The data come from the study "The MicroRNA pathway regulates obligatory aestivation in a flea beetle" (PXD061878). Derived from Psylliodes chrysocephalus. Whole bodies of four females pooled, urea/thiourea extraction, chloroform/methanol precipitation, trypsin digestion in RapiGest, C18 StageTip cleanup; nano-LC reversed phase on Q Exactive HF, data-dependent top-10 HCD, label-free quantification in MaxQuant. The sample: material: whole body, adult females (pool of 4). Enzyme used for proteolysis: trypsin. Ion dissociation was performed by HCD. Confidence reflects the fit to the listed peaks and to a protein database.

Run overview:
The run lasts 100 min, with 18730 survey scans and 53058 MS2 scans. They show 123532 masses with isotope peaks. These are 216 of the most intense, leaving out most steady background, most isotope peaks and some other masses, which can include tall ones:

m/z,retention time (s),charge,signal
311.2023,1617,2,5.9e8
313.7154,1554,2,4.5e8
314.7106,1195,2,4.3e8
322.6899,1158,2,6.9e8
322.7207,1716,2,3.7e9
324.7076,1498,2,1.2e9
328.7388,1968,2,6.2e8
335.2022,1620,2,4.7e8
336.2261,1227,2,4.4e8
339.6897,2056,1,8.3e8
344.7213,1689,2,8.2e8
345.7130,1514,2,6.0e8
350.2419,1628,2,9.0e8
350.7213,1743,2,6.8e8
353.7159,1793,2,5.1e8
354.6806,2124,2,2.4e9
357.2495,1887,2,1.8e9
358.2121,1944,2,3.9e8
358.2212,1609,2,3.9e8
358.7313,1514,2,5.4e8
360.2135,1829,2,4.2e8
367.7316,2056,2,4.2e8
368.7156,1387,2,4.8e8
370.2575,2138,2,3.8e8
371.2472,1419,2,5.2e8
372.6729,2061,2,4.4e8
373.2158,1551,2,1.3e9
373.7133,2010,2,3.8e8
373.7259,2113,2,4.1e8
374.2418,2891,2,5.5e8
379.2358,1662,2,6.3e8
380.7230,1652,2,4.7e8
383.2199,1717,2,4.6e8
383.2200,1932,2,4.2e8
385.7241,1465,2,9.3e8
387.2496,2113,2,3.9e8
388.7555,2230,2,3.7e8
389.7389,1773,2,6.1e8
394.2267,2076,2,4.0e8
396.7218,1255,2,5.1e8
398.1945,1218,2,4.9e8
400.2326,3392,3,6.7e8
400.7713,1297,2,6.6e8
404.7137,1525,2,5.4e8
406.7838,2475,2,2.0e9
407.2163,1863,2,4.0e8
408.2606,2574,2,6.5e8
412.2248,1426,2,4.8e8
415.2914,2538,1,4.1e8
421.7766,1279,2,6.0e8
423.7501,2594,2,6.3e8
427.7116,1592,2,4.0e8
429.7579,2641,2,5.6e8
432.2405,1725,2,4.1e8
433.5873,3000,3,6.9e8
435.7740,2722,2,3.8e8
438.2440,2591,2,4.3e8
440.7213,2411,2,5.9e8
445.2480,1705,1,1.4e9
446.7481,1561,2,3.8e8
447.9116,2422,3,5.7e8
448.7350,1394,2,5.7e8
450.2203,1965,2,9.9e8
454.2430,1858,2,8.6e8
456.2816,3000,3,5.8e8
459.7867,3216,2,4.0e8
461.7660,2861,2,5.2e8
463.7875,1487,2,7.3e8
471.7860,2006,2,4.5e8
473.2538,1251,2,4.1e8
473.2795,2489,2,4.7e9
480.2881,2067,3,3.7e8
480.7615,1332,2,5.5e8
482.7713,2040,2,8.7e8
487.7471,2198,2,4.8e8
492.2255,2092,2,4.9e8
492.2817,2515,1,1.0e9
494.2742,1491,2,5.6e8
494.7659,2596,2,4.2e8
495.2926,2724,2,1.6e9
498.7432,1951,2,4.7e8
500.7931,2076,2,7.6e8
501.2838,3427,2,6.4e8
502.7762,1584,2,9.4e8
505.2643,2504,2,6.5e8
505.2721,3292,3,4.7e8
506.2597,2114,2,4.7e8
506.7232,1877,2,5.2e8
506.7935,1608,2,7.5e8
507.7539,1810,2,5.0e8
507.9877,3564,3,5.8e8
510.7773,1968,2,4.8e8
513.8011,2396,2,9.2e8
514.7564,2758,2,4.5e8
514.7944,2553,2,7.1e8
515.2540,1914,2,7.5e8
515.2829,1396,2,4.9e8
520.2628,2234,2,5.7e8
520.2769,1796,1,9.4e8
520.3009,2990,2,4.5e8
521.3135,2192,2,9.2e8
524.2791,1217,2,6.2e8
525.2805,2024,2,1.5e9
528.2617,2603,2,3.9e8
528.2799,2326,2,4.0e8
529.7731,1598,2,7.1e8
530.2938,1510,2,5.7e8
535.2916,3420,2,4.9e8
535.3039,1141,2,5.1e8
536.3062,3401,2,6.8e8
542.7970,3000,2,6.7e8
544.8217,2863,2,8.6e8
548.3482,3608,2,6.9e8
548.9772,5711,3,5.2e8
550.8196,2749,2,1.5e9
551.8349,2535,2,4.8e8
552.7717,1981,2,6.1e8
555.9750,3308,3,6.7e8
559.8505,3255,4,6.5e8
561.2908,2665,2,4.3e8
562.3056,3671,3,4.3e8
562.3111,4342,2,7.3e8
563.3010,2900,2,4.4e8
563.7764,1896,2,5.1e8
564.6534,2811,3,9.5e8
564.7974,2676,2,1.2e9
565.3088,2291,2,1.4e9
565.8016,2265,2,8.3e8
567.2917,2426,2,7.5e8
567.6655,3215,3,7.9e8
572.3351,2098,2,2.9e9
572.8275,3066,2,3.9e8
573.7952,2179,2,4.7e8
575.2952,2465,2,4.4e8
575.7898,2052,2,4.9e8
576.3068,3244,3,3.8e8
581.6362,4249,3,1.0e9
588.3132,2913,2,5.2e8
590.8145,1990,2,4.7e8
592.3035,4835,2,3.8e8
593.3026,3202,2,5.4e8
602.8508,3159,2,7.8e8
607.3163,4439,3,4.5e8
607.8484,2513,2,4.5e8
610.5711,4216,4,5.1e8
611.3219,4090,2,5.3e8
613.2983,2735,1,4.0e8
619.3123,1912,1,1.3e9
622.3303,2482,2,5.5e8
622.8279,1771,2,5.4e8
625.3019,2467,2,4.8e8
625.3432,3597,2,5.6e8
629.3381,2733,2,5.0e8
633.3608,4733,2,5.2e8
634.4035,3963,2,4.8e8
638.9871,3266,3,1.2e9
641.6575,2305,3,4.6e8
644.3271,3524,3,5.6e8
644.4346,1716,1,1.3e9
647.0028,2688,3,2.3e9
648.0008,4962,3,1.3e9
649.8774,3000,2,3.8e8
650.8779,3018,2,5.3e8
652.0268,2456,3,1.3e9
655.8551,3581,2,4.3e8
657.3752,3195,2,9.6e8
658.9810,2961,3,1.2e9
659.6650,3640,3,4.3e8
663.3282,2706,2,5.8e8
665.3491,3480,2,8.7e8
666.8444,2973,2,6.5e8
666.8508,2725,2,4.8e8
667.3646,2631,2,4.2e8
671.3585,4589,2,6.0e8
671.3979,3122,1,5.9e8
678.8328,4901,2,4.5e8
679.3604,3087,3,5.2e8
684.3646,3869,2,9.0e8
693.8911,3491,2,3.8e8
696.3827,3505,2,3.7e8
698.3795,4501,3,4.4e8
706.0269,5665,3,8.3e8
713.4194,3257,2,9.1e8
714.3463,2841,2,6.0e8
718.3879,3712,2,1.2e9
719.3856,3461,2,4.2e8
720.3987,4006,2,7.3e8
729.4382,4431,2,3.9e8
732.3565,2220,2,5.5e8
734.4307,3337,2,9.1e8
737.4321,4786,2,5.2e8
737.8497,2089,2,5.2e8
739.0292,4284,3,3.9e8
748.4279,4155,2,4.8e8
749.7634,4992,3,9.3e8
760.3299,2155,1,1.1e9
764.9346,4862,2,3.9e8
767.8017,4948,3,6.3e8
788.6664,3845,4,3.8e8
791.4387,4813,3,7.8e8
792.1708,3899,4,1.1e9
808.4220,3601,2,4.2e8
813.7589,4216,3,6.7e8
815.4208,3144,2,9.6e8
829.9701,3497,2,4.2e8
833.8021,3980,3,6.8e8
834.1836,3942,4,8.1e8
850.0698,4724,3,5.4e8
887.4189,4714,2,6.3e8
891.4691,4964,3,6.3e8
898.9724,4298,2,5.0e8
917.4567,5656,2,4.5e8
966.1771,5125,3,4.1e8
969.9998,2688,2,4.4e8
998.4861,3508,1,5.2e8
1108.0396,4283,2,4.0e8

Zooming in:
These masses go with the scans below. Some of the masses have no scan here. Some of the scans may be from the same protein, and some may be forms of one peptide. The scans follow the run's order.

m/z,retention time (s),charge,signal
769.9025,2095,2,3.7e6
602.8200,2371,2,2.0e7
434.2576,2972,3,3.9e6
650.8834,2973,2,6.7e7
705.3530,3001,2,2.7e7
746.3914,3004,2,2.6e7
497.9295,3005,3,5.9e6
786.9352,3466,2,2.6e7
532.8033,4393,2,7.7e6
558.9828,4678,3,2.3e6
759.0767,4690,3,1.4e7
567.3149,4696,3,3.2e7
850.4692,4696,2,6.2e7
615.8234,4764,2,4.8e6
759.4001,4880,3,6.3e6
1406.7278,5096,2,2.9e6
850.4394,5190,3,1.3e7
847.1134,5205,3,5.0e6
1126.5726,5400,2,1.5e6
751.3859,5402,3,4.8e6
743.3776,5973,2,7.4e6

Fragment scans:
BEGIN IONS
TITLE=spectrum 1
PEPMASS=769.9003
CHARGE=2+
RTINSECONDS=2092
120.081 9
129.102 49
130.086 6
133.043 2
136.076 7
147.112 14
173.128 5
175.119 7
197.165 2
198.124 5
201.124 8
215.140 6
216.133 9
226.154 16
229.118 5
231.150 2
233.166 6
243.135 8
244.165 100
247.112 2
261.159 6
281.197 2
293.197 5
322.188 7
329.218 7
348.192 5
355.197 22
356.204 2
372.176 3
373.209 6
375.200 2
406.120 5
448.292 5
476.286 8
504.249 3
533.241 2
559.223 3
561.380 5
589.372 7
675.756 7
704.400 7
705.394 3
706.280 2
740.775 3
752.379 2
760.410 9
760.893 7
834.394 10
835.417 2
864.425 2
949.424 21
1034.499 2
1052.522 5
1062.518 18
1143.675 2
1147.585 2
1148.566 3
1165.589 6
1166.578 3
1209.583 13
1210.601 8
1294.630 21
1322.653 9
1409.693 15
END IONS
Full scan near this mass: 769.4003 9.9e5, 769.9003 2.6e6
Peptide: KSLFIDC(+57.02)STIEPK isolated at M+1
Estimated probability: 99%
Source protein: 3-hydroxyisobutyrate dehydrogenase (PSYICH_LOCUS6988, A0A9P0GDR8)
Fragment annotation:
F immonium: 120.08
y1-H2O+: 129.10
y1-NH3+: 130.09
C(cam) immonium: 133.04
y1+: 147.11
internal SL-CO: 173.13
b2-H2O+: 198.12
internal SL: 201.12
internal TI: 215.14
b2+: 216.13
y2-H2O+: 226.15
internal ID: 229.12
internal LF-CO: 233.17
internal IE: 243.14
y2+: 244.17
internal LF: 261.16
b3+: 329.22
internal SLF: 348.19
y3-H2O+: 355.20
y3+: 373.21
a4+: 448.29
b4+: 476.29
b5+: 589.37
b6+: 704.40
precursor-NH3++: 760.89
y7+: 834.39
b7+: 864.43
y8+: 949.42
b9-H2O+: 1034.50
y9+: 1062.52
b10-H2O+: 1147.59
b10-NH3+: 1148.57
b10+: 1165.59
y10+: 1209.58
b11+: 1294.63
y11+: 1322.65
y12+: 1409.69

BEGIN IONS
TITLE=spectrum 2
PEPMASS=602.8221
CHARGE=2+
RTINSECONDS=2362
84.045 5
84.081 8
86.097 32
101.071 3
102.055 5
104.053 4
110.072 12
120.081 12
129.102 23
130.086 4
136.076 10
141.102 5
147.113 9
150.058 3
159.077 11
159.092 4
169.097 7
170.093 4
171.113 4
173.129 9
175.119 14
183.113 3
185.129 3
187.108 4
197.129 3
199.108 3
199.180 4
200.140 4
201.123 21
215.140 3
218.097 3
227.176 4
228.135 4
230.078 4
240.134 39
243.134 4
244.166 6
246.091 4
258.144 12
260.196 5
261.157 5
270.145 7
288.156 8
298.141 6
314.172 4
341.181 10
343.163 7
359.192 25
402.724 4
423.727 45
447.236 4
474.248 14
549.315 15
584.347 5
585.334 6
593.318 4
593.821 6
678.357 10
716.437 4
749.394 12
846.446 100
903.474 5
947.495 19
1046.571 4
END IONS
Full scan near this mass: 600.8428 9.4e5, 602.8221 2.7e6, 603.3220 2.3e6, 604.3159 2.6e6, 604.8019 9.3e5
Peptide: none found

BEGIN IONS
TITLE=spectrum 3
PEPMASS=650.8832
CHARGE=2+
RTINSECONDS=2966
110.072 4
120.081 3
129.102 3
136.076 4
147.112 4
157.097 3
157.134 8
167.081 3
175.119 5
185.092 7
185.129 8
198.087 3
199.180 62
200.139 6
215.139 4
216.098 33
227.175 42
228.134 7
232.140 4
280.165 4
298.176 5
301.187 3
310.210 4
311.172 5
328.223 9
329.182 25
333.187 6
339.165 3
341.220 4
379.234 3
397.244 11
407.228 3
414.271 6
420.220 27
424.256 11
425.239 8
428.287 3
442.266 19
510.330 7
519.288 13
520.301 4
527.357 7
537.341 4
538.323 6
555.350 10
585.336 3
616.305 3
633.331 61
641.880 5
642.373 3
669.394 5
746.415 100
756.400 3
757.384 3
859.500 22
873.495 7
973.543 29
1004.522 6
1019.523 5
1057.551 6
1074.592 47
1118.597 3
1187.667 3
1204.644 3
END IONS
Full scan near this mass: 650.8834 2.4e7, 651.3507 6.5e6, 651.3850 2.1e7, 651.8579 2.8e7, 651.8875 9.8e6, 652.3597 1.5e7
Peptide: LLTNIINVSTGR
Estimated probability: 99%
Source protein: 3-hydroxyisobutyrate dehydrogenase (PSYICH_LOCUS6988, A0A9P0GDR8)
Fragment annotation:
y1+: 175.12
internal TN-H2O: 198.09
a2+: 199.18
internal NI-CO: 200.14
internal LT: 215.14
internal TN: 216.10
b2+: 227.18
internal NI: 228.13
y2+: 232.14
b3-H2O+: 310.21
internal LTN-H2O: 311.17
b3+: 328.22
internal LTN: 329.18
y3+: 333.19
internal NII: 341.22
a4+: 414.27
y4+: 420.22
b4-H2O+: 424.26
b4-NH3+: 425.24
b4+: 442.27
y5+: 519.29
a5+: 527.36
b5-H2O+: 537.34
b5-NH3+: 538.32
b5+: 555.35
y11-H2O++: 585.34
y6-NH3+: 616.31
y6+: 633.33
precursor-H2O++: 641.88
precursor-NH3++: 642.37
y7+: 746.42
y8+: 859.50
y9+: 973.54
y10+: 1074.59
y11+: 1187.67

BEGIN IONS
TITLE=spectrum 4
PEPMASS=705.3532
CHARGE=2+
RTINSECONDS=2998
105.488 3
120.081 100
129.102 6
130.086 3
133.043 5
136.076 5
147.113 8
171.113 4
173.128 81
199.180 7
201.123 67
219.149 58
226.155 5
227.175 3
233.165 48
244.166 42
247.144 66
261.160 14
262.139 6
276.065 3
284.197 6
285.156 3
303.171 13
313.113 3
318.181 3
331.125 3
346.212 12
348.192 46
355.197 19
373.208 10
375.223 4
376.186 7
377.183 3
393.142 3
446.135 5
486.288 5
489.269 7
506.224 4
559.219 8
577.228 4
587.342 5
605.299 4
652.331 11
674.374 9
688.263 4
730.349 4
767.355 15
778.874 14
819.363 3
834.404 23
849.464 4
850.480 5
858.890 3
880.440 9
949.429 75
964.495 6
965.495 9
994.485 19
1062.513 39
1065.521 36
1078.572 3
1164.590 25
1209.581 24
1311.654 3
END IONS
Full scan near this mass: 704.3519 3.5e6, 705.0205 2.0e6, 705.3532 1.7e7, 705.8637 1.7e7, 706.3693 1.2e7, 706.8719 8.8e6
Peptide: SLFIDC(+57.02)STIEPK
Estimated probability: 99%
Source protein: 3-hydroxyisobutyrate dehydrogenase (PSYICH_LOCUS6988, A0A9P0GDR8)
Fragment annotation:
F immonium: 120.08
y1-H2O+: 129.10
y1-NH3+: 130.09
C(cam) immonium: 133.04
y1+: 147.11
a2+: 173.13
b2+: 201.12
y2-H2O+: 226.16
internal LF-CO: 233.17
y2+: 244.17
internal LF: 261.16
internal DC(+57.02): 276.07
b3+: 348.19
y3-H2O+: 355.20
y3+: 373.21
internal FID: 376.19
y4+: 486.29
y5+: 587.34
y10++: 605.30
y6+: 674.37
y7+: 834.40
y8+: 949.43
y9+: 1062.51
y10+: 1209.58
Apparently also in the isolation window: VFVANLDYNIDK/2 at m/z 705.87, with b2+ 247.14, y2+ 262.14, b3+ 346.21, y3+ 375.22, y4+ 489.27, y5+ 652.33, y6+ 767.36, y7+ 880.44, y8+ 994.49, y9+ 1065.52, y10+ 1164.59, y11+ 1311.65

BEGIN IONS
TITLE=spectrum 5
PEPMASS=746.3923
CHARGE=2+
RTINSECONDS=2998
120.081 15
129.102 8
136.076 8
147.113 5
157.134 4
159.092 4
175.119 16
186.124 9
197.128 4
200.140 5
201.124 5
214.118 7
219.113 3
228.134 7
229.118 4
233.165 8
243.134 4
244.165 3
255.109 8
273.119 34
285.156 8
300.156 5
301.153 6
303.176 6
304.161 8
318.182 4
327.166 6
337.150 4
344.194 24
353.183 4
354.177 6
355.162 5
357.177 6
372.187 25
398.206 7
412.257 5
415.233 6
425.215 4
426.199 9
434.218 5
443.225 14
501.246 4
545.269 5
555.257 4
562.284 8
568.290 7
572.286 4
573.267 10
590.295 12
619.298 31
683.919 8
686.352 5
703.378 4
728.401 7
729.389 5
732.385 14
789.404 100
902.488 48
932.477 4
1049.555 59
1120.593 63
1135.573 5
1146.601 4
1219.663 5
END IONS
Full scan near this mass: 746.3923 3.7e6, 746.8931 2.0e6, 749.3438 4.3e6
Peptide: ASNVAFIGIGQMGAR
Estimated probability: 99%
Source protein: 3-hydroxyisobutyrate dehydrogenase (PSYICH_LOCUS6988, A0A9P0GDR8)
Fragment annotation:
F immonium: 120.08
y1+: 175.12
internal NV-CO: 186.12
internal NV: 214.12
internal AF: 219.11
internal GIG: 228.13
b3-H2O+: 255.11
b3+: 273.12
internal NVA: 285.16
internal SNV: 301.15
y3+: 303.18
internal VAF: 318.18
a4+: 344.19
b4-H2O+: 354.18
b4-NH3+: 355.16
b4+: 372.19
a5+: 415.23
b5-H2O+: 425.22
b5-NH3+: 426.20
y4+: 434.22
b5+: 443.23
b6-H2O+: 572.29
b6-NH3+: 573.27
b6+: 590.30
y6+: 619.30
b7-NH3+: 686.35
b7+: 703.38
y7+: 732.39
y8+: 789.40
y9+: 902.49
y10+: 1049.56
y11+: 1120.59
y12+: 1219.66

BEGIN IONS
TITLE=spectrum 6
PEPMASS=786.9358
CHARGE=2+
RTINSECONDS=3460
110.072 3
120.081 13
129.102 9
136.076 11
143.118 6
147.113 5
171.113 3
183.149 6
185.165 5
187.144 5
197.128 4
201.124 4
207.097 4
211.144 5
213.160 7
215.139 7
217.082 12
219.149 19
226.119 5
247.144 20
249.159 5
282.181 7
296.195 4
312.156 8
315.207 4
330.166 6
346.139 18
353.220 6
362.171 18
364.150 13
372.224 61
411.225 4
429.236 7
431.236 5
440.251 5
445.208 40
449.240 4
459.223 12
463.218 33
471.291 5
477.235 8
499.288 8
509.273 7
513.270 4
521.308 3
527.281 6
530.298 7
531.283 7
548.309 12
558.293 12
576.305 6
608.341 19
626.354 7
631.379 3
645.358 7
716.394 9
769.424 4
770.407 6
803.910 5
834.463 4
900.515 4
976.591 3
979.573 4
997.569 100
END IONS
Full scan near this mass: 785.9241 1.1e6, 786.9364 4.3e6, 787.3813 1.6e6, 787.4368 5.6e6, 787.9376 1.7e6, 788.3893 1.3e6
Peptide: VFDTIPLAASSVPGAK
Estimated probability: 99%
Source protein: 3-hydroxyisobutyrate dehydrogenase (PSYICH_LOCUS6988, A0A9P0GDR8)
Fragment annotation:
F immonium: 120.08
y1-H2O+: 129.10
y1+: 147.11
internal IP-CO: 183.15
internal TI-CO: 187.14
internal VP: 197.13
y2-NH3+: 201.12
internal IP: 211.14
internal TI: 215.14
internal DT: 217.08
a2+: 219.15
internal PGA: 226.12
b2+: 247.14
internal PLA: 282.18
internal DTI-H2O: 312.16
internal DTI: 330.17
internal FDT-H2O: 346.14
internal PLAA: 353.22
b3+: 362.17
internal FDT: 364.15
y4+: 372.22
internal PLAAS: 440.25
b4-H2O+: 445.21
b4+: 463.22
y5+: 471.29
internal FDTI: 477.24
y11++: 499.29
internal PLAASS: 527.28
a5+: 548.31
b5-H2O+: 558.29
b5+: 576.31
y7+: 645.36
y8+: 716.39
y9-H2O+: 769.42
y9-NH3+: 770.41
y10+: 900.52
y11+: 997.57

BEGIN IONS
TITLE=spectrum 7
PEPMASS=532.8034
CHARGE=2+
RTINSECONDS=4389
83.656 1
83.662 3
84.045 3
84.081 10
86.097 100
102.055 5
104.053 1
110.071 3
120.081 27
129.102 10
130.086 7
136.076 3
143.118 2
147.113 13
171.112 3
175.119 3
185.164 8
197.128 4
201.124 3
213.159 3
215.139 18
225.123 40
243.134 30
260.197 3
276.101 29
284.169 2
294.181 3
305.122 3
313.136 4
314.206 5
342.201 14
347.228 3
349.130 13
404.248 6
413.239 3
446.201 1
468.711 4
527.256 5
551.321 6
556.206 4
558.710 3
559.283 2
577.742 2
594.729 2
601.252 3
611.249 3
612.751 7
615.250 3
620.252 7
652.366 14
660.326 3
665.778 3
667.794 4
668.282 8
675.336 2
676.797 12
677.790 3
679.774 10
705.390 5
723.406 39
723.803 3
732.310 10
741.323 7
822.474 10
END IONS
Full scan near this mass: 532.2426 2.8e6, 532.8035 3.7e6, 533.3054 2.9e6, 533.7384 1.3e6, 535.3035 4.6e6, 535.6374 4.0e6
Peptide: (+42.01)-SLVATFGSIK
Estimated probability: 99%
Source protein: Innexin (inx, A0A9P0D474)
Fragment annotation:
K-NH3 immonium: 84.08
L/I immonium: 86.10
a1+: 102.06
F immonium: 120.08
y1-H2O+: 129.10
y1-NH3+: 130.09
internal VA-CO: 143.12
y1+: 147.11
internal VA: 171.11
internal LV-CO: 185.16
internal SI: 201.12
internal LV: 213.16
a2+: 215.14
b2-H2O+: 225.12
b2+: 243.13
y2+: 260.20
a3+: 314.21
b3+: 342.20
y3+: 347.23
y4+: 404.25
b4+: 413.24
y5+: 551.32
y6+: 652.37
y7-H2O+: 705.39
y7+: 723.41
y8+: 822.47

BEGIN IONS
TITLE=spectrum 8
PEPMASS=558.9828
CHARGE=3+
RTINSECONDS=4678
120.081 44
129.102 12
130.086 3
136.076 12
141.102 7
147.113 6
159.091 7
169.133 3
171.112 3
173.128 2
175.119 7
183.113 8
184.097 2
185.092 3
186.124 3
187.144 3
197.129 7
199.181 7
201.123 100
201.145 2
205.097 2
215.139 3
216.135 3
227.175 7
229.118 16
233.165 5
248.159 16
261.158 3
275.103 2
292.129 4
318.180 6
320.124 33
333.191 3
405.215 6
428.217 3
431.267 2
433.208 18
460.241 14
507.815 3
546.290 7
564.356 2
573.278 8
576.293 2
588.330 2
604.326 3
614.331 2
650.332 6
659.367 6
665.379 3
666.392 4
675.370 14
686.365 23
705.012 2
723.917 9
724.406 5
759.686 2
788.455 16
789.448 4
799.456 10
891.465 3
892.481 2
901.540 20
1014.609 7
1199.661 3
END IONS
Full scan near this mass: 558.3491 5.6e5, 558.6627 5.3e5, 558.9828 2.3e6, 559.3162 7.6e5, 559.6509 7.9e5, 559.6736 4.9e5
Peptide: DLDGFLILLSKPDTK
Estimated probability: 99%
Source protein: TOG domain-containing protein (PSYICH_LOCUS10983, A0A9P0CZL1)
Fragment annotation:
F immonium: 120.08
y1-H2O+: 129.10
y1-NH3+: 130.09
y1+: 147.11
internal LI-CO: 199.18
a2+: 201.12
internal GF: 205.10
internal SK: 216.14
internal LI: 227.18
b2+: 229.12
internal FL-CO: 233.17
y2+: 248.16
internal FL: 261.16
internal GFL: 318.18
internal DGF: 320.12
internal SKPD: 428.22
internal GFLI: 431.27
internal LDGF: 433.21
y4+: 460.24
y9++: 507.82
y10++: 564.36
y5+: 588.33
y12++: 666.39
y6+: 675.37
y13++: 723.92
y7+: 788.46
y8+: 901.54
y9+: 1014.61

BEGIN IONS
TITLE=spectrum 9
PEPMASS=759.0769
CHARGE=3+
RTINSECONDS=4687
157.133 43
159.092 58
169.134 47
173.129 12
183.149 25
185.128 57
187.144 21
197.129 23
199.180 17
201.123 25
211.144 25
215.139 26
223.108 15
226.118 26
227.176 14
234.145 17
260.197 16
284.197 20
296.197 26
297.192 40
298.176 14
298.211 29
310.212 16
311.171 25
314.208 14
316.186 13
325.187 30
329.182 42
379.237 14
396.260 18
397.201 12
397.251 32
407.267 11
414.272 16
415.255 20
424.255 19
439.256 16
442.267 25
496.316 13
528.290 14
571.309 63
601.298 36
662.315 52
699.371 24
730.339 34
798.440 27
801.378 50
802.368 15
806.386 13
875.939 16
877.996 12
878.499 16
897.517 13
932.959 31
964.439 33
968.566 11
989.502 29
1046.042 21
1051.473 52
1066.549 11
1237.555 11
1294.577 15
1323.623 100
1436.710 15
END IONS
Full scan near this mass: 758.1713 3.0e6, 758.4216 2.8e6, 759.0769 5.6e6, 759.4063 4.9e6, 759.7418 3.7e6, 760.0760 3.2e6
Peptide: ALILNGYGDKDFAVVYEFLK
Estimated probability: 90%
Source protein: 3-hydroxyisobutyrate dehydrogenase (PSYICH_LOCUS6988, A0A9P0GDR8)
Fragment annotation:
a2+: 157.13
b2+: 185.13
y2+: 260.20
b3+: 298.21
y3+: 407.27
y5+: 699.37
y6+: 798.44
y15++: 875.94
y7+: 897.52
y16++: 932.96
y17++: 989.50
y18++: 1046.04

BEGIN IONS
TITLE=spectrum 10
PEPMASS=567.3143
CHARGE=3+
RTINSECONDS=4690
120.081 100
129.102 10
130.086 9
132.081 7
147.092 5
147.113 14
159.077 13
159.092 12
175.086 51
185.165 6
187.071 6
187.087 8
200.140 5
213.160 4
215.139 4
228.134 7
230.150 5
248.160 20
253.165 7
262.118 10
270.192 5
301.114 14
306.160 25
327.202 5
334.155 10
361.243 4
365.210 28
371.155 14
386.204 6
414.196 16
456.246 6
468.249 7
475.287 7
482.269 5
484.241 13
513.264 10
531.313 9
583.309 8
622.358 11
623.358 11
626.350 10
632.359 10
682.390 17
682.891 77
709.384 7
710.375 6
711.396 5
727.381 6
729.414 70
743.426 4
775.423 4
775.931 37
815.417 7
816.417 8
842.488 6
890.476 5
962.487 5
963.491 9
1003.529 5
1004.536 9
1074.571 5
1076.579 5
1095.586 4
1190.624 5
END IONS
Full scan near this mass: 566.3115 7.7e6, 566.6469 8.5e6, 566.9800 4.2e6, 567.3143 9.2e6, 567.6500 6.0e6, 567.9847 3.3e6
Peptide: DANIVITMLPTGDIVK
Estimated probability: 99%
Source protein: 3-hydroxyisobutyrate dehydrogenase (PSYICH_LOCUS6988, A0A9P0GDR8)
Fragment annotation:
y1-H2O+: 129.10
y1-NH3+: 130.09
y1+: 147.11
a2+: 159.08
b2+: 187.07
b3+: 301.11
internal NIV: 327.20
y7++: 365.21
internal PTGD: 371.16
a4+: 386.20
b4+: 414.20
internal PTGDI: 484.24
b5+: 513.26
y5+: 531.31
internal PTGDIV: 583.31
b6+: 626.35
y6+: 632.36
b7-H2O+: 709.38
b7-NH3+: 710.38
y7-H2O+: 711.40
y7+: 729.41
Apparently also in the isolation window: FWLRPDFIFNLTK/3 at m/z 566.31, with y2+ 248.16, b2+ 334.16, y3+ 361.24, y4+ 475.29, y5+ 622.36, b6+ 815.42, b7+ 962.49

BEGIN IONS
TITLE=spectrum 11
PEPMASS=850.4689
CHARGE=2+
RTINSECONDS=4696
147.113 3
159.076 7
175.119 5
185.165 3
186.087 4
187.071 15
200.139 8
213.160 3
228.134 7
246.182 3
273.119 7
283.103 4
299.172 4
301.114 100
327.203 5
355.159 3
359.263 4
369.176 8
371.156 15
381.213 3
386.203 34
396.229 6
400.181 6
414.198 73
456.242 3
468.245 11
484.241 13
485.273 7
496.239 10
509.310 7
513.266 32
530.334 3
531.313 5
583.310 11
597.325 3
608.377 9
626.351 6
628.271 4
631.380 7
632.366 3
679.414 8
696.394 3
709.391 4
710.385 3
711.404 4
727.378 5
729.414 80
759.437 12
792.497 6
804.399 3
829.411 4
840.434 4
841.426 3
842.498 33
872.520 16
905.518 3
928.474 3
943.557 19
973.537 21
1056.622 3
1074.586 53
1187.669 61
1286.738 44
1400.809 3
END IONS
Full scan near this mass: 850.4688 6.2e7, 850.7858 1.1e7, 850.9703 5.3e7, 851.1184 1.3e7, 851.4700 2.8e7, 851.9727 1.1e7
The same neutral mass as scan 10, in a different charge state and at about the same time. The peaks in common include scan 10's b3+, b4+, b5+, b6+, y1+, y5+, y6+ and y7+.
Peptide: DANIVITMLPTGDIVK
Estimated probability: 99%
Source protein: 3-hydroxyisobutyrate dehydrogenase (PSYICH_LOCUS6988, A0A9P0GDR8)
Fragment annotation:
y1+: 147.11
a2+: 159.08
internal IV-CO: 185.17
internal AN: 186.09
b2+: 187.07
internal NI-CO: 200.14
internal IV: 213.16
internal NI: 228.13
y2+: 246.18
a3+: 273.12
b3-H2O+: 283.10
internal ANI: 299.17
b3+: 301.11
internal NIV: 327.20
y3+: 359.26
internal PTGD: 371.16
a4+: 386.20
b4+: 414.20
internal PTGDI: 484.24
a5+: 485.27
b5-NH3+: 496.24
b5+: 513.27
y5+: 531.31
internal PTGDIV: 583.31
b6+: 626.35
y6+: 632.37
b7-H2O+: 709.39
y7-H2O+: 711.40
y7+: 729.41
b8-H2O+: 840.43
y8+: 842.50
y9+: 973.54
y10+: 1074.59
y11+: 1187.67
y12+: 1286.74

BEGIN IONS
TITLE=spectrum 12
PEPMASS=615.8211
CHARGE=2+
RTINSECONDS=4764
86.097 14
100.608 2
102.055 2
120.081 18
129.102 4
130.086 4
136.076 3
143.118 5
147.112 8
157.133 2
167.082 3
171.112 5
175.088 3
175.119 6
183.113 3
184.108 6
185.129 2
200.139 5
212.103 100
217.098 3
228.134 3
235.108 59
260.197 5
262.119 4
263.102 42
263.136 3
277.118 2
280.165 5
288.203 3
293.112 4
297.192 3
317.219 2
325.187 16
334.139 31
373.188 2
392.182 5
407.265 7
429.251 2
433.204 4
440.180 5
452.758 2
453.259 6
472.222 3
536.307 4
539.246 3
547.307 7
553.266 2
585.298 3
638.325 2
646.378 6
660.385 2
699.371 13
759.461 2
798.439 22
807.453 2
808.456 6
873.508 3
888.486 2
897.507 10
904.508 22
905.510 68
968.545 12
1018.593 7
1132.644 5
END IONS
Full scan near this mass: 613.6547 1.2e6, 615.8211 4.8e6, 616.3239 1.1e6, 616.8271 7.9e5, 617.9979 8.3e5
Against scan 9, the neutral mass is about 1044.58 Da lighter. Shared peaks include that scan's y2+, y3+, y5+, y6+ and y7+.
Peptide: DFAVVYEFLK
Estimated probability: 99%
Source protein: 3-hydroxyisobutyrate dehydrogenase (PSYICH_LOCUS6988, A0A9P0GDR8)
Fragment annotation:
L/I immonium: 86.10
E immonium: 102.06
F immonium: 120.08
y1-H2O+: 129.10
y1-NH3+: 130.09
Y immonium: 136.08
internal AV-CO: 143.12
y1+: 147.11
internal AV: 171.11
a2+: 235.11
y2+: 260.20
b2+: 263.10
internal EF: 277.12
internal YE: 293.11
b3+: 334.14
internal VYE: 392.18
y3+: 407.27
b4+: 433.20
internal YEF: 440.18
y4+: 536.31
internal VYEF: 539.25
internal YEFL: 553.27
y5+: 699.37
y6+: 798.44
y7+: 897.51
y8+: 968.55

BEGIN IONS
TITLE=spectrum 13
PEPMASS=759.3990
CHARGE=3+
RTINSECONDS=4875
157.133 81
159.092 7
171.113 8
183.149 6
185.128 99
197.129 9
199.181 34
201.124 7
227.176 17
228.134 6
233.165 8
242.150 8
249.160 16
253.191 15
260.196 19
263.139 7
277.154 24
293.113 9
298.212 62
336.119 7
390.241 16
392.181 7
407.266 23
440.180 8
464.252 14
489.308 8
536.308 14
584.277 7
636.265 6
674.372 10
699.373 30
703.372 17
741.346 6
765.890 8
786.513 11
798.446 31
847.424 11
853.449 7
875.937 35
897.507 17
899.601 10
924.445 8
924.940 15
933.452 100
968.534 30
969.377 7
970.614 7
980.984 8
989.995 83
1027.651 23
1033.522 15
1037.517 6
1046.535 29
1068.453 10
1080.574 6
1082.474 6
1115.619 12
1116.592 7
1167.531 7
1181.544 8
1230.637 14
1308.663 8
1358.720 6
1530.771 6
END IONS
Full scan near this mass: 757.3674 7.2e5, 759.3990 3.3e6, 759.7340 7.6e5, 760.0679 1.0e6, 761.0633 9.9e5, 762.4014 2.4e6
Compared with scan 9, this peptide measures about 0.97 Da heavier. The peaks in common include that scan's b2+, b3+, y2+, y3+, y5+, y6+, y7+ and y15++. Shifted by that mass, divided by the ion's charge: scan 9's y16++ to 933.45, y17++ to 990.00.
Peptide: ALILN(+0.98)GYGDKDFAVVYEFLK
Estimated probability: 99%
Source protein: 3-hydroxyisobutyrate dehydrogenase (PSYICH_LOCUS6988, A0A9P0GDR8)
Fragment annotation:
a2+: 157.13
internal AV: 171.11
b2+: 185.13
internal LI-CO: 199.18
internal LI: 227.18
y2+: 260.20
internal VY: 263.14
internal YE: 293.11
b3+: 298.21
internal N(+0.98)GY: 336.12
y3-NH3+: 390.24
internal VYE: 392.18
y3+: 407.27
internal YEF: 440.18
y4+: 536.31
y5+: 699.37
y13++: 765.89
y6+: 798.45
y14++: 847.42
y15++: 875.94
y7+: 897.51
y16-H2O++: 924.45
y16-NH3++: 924.94
y16++: 933.45
y8+: 968.53
y17-H2O++: 980.98
y17++: 990.00
y18-H2O++: 1037.52
b10+: 1046.54
y9+: 1115.62
y10+: 1230.64
b12+: 1308.66
y11+: 1358.72
y13+: 1530.77

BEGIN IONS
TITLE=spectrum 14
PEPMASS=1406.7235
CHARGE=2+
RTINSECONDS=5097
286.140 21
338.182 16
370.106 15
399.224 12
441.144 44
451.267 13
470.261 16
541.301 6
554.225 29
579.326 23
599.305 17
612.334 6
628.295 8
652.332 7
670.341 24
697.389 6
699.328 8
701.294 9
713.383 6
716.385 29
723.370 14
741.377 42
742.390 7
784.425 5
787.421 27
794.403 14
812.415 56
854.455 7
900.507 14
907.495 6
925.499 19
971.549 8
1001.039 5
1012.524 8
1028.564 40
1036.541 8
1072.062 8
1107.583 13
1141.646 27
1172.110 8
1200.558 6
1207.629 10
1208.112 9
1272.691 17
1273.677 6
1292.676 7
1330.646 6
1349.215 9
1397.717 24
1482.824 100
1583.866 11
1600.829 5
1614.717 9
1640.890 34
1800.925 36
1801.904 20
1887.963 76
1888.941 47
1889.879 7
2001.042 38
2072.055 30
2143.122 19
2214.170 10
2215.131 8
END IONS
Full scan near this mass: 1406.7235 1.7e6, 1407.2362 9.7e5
Peptide: DLGLAEAAALSC(+57.02)GTPLMLGALAHQIYR
Estimated probability: 99%
Source protein: 3-hydroxyisobutyrate dehydrogenase (PSYICH_LOCUS6988, A0A9P0GDR8)
Fragment annotation:
b3+: 286.14
y2+: 338.18
b4+: 399.22
y3+: 451.27
b5+: 470.26
y4+: 579.33
b6+: 599.31
b7-H2O+: 652.33
b7+: 670.34
a8+: 713.38
y5+: 716.39
b8-H2O+: 723.37
b8+: 741.38
a9+: 784.43
y6+: 787.42
b9-H2O+: 794.40
b9+: 812.42
y7+: 900.51
b10-H2O+: 907.50
b10+: 925.50
y8+: 971.55
b11+: 1012.52
y9+: 1028.56
y19++: 1036.54
y20++: 1072.06
y21++: 1107.58
y10+: 1141.65
y22++: 1172.11
y23++: 1207.63
y11+: 1272.69
y25++: 1292.68
y26++: 1349.22
precursor-H2O++: 1397.72
y13+: 1482.82
y14+: 1583.87
y15+: 1640.89
y16+: 1800.93
y17+: 1887.96
y18+: 2001.04
y20+: 2143.12
y21+: 2214.17

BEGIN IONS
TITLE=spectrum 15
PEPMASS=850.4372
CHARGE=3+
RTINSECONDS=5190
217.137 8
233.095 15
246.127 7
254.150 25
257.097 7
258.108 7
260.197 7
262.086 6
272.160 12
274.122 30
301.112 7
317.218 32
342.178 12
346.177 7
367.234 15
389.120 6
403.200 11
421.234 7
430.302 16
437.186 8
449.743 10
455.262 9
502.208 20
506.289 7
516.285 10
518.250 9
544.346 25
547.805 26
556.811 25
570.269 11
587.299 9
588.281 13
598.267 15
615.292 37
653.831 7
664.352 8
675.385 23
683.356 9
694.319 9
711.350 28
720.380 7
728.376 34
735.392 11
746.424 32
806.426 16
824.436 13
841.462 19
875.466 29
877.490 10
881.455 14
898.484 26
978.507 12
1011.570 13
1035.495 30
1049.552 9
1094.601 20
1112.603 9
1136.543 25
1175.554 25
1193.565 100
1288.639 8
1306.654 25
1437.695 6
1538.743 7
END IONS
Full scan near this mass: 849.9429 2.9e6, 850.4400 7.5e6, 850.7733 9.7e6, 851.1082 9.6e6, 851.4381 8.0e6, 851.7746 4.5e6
Peptide: LC(+57.02)NNLILGITMIGTC(+57.02)EAMNLGIK
Estimated probability: 99%
Source protein: 3-hydroxyisobutyrate dehydrogenase (PSYICH_LOCUS6988, A0A9P0GDR8)
Fragment annotation:
internal TM: 233.10
a2+: 246.13
internal GIT-H2O: 254.15
y2+: 260.20
internal TC(+57.02): 262.09
internal GIT: 272.16
b2+: 274.12
y3+: 317.22
internal NNL: 342.18
internal ITM: 346.18
internal GITM: 403.20
y4+: 430.30
internal NNLI: 455.26
b4+: 502.21
y9++: 518.25
y5+: 544.35
a5+: 587.30
y11-H2O++: 588.28
b5-NH3+: 598.27
b5+: 615.29
y12++: 653.83
y6+: 675.39
b6-NH3+: 711.35
b6+: 728.38
y7+: 746.42
b7-NH3+: 824.44
b7+: 841.46
y8+: 875.47
b8-NH3+: 881.46
b8+: 898.48
b9+: 1011.57
y9+: 1035.50
b10-H2O+: 1094.60
b10+: 1112.60
y10+: 1136.54
y11-H2O+: 1175.55
y11+: 1193.57
y12-H2O+: 1288.64
y12+: 1306.65
y13+: 1437.70
y14+: 1538.74

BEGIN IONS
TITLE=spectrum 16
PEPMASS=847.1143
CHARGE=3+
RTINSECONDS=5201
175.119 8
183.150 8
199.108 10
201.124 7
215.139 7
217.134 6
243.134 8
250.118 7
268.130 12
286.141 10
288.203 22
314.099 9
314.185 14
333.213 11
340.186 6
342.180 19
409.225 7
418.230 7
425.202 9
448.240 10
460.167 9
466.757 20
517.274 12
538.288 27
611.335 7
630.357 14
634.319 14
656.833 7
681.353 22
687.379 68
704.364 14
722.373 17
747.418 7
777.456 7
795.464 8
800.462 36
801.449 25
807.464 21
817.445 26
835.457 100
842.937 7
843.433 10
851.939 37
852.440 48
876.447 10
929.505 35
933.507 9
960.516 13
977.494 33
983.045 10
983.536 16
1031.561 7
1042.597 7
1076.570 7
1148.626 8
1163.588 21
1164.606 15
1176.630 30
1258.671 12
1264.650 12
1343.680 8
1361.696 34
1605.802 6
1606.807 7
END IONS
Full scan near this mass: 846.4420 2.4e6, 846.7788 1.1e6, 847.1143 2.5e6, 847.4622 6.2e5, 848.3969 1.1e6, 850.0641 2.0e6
Peptide: DSEQIVLSIIEHC(+57.02)LVPVSIEEK isolated at M+2
Estimated probability: 60%
Also possible: another sequence or form 40%
Source protein: TOG domain-containing protein (PSYICH_LOCUS10983, A0A9P0CZL1), if the peptide is right
Fragment annotation:
b3-H2O+: 314.10
b4+: 460.17
y7+: 801.45
y16++: 933.51
y17++: 983.05

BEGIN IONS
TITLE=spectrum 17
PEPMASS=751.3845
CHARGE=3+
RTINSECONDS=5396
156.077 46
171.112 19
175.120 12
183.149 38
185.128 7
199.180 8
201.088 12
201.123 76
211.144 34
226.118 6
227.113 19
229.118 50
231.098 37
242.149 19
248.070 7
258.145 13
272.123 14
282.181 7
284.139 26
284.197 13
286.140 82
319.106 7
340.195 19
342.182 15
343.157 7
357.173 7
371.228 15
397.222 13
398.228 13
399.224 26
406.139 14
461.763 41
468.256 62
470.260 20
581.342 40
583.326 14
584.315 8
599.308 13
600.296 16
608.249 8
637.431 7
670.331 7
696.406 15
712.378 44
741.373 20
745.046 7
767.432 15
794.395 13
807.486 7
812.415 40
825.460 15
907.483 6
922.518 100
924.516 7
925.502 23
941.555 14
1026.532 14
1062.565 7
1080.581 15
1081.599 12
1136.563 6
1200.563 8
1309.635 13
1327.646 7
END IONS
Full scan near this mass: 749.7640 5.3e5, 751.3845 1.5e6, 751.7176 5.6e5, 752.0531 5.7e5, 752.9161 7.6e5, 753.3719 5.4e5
Against scan 14, this peptide measures about 560.30 Da lighter. The peaks in common include scan 14's b3+, b4+, b5+, b6+, b7+, b8+, b9+ and b10+. Moved by the same mass: scan 14's y6+ to 227.11 (y2+ here), y9+ to 468.26 (y5+ here), y10+ to 581.34 (y6+ here), y11+ to 712.38 (y7+ here), y13+ to 922.52 (y9+ here).
Peptide: DLGLAEAAALSC(+57.02)GTPLMLGALAH
Estimated probability: 99%
Source protein: 3-hydroxyisobutyrate dehydrogenase (PSYICH_LOCUS6988, A0A9P0GDR8)
Fragment annotation:
y1+: 156.08
internal LG: 171.11
internal PL-CO: 183.15
internal LA: 185.13
internal AE: 201.09
a2+: 201.12
internal PL: 211.14
y2+: 227.11
b2+: 229.12
internal GLA: 242.15
internal SC(+57.02): 248.07
a3+: 258.15
internal AEA: 272.12
internal LGL: 284.20
b3+: 286.14
internal C(+57.02)GT: 319.11
y3+: 340.20
internal PLM: 342.18
a4+: 371.23
b4+: 399.22
internal SC(+57.02)GT: 406.14
y9++: 461.76
y5+: 468.26
b5+: 470.26
y6+: 581.34
internal PLMLGA: 583.33
b6+: 599.31
b7+: 670.33
y7+: 712.38
b8+: 741.37
b9-H2O+: 794.40
b9+: 812.42
y8+: 825.46
b10-H2O+: 907.48
y9+: 922.52
b10+: 925.50
y11-H2O+: 1062.57
y11+: 1080.58
y13-H2O+: 1309.64
y13+: 1327.65

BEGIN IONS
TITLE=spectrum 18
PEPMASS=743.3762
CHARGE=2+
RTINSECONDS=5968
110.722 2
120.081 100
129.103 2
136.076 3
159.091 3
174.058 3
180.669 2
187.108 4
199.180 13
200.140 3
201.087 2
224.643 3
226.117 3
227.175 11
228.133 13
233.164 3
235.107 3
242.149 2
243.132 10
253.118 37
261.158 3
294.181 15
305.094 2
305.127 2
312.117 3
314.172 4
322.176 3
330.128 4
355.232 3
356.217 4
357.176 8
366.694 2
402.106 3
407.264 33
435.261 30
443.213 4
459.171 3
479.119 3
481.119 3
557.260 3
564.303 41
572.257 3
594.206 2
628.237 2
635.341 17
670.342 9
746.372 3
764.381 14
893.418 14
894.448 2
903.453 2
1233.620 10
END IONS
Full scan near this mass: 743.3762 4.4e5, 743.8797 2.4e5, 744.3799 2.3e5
Peptide: (-17.03)-QPLLEAEELNIFS
Estimated probability: 99%
Source protein: Innexin (inx, A0A9P0D474)
Fragment annotation:
F immonium: 120.08
internal LL-CO: 199.18
internal LN-CO: 200.14
internal EA: 201.09
internal LL: 227.18
internal LN: 228.13
internal IF-CO: 233.16
y2-H2O+: 235.11
internal LE: 243.13
y2+: 253.12
internal IF: 261.16
a3+: 294.18
internal EAE-H2O: 312.12
internal LEA: 314.17
b3+: 322.18
internal EAE: 330.13
internal LLE: 356.22
internal ELN: 357.18
a4+: 407.26
b4+: 435.26
internal LEAE: 443.21
internal EAEE: 459.17
b5+: 564.30
b6+: 635.34
b7-H2O+: 746.37
b7+: 764.38
b8+: 893.42
b11+: 1233.62

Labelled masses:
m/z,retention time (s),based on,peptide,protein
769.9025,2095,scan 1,KSLFIDC(+57.02)STIEPK isolated at M+1,3-hydroxyisobutyrate dehydrogenase (A0A9P0GDR8)
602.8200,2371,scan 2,unassigned,-
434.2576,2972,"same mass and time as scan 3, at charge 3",LLTNIINVSTGR,3-hydroxyisobutyrate dehydrogenase (A0A9P0GDR8)
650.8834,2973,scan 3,LLTNIINVSTGR,3-hydroxyisobutyrate dehydrogenase (A0A9P0GDR8)
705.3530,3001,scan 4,SLFIDC(+57.02)STIEPK,3-hydroxyisobutyrate dehydrogenase (A0A9P0GDR8)
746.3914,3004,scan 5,ASNVAFIGIGQMGAR,3-hydroxyisobutyrate dehydrogenase (A0A9P0GDR8)
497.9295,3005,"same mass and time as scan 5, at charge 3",ASNVAFIGIGQMGAR,3-hydroxyisobutyrate dehydrogenase (A0A9P0GDR8)
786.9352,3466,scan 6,VFDTIPLAASSVPGAK,3-hydroxyisobutyrate dehydrogenase (A0A9P0GDR8)
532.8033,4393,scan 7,(+42.01)-SLVATFGSIK,inx
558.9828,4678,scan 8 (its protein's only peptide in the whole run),DLDGFLILLSKPDTK,TOG domain-containing protein (A0A9P0CZL1) (rests on one peptide)
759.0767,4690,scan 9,ALILNGYGDKDFAVVYEFLK,3-hydroxyisobutyrate dehydrogenase (A0A9P0GDR8)
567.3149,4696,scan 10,DANIVITMLPTGDIVK,3-hydroxyisobutyrate dehydrogenase (A0A9P0GDR8)
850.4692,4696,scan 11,DANIVITMLPTGDIVK,3-hydroxyisobutyrate dehydrogenase (A0A9P0GDR8)
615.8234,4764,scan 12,DFAVVYEFLK,3-hydroxyisobutyrate dehydrogenase (A0A9P0GDR8)
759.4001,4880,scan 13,ALILN(+0.98)GYGDKDFAVVYEFLK,3-hydroxyisobutyrate dehydrogenase (A0A9P0GDR8)
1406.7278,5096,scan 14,DLGLAEAAALSC(+57.02)GTPLMLGALAHQIYR,3-hydroxyisobutyrate dehydrogenase (A0A9P0GDR8)
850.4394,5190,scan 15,LC(+57.02)NNLILGITMIGTC(+57.02)EAMNLGIK,3-hydroxyisobutyrate dehydrogenase (A0A9P0GDR8)
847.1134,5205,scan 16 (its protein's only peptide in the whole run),DSEQIVLSIIEHC(+57.02)LVPVSIEEK isolated at M+2 (uncertain),"TOG domain-containing protein (A0A9P0CZL1), if the peptide is right (rests on one peptide)"
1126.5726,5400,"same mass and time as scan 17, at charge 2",DLGLAEAAALSC(+57.02)GTPLMLGALAH,3-hydroxyisobutyrate dehydrogenase (A0A9P0GDR8)
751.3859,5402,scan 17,DLGLAEAAALSC(+57.02)GTPLMLGALAH,3-hydroxyisobutyrate dehydrogenase (A0A9P0GDR8)
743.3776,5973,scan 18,(-17.03)-QPLLEAEELNIFS,inx

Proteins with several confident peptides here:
- Scans 1, 3, 4, 5, 6, 9, 10, 11, 12, 13, 14, 15 and 17: 11 peptides of 3-hydroxyisobutyrate dehydrogenase (PSYICH_LOCUS6988, A0A9P0GDR8). These scans cover residues 18-32, 46-61, 72-87, 103-115, 187-209, 216-227 and 262-308 of its 312 residues.
- Scans 7 and 18: 2 peptides of Innexin (inx, A0A9P0D474). These scans cover residues 2-11 and 402-414 of its 414 residues.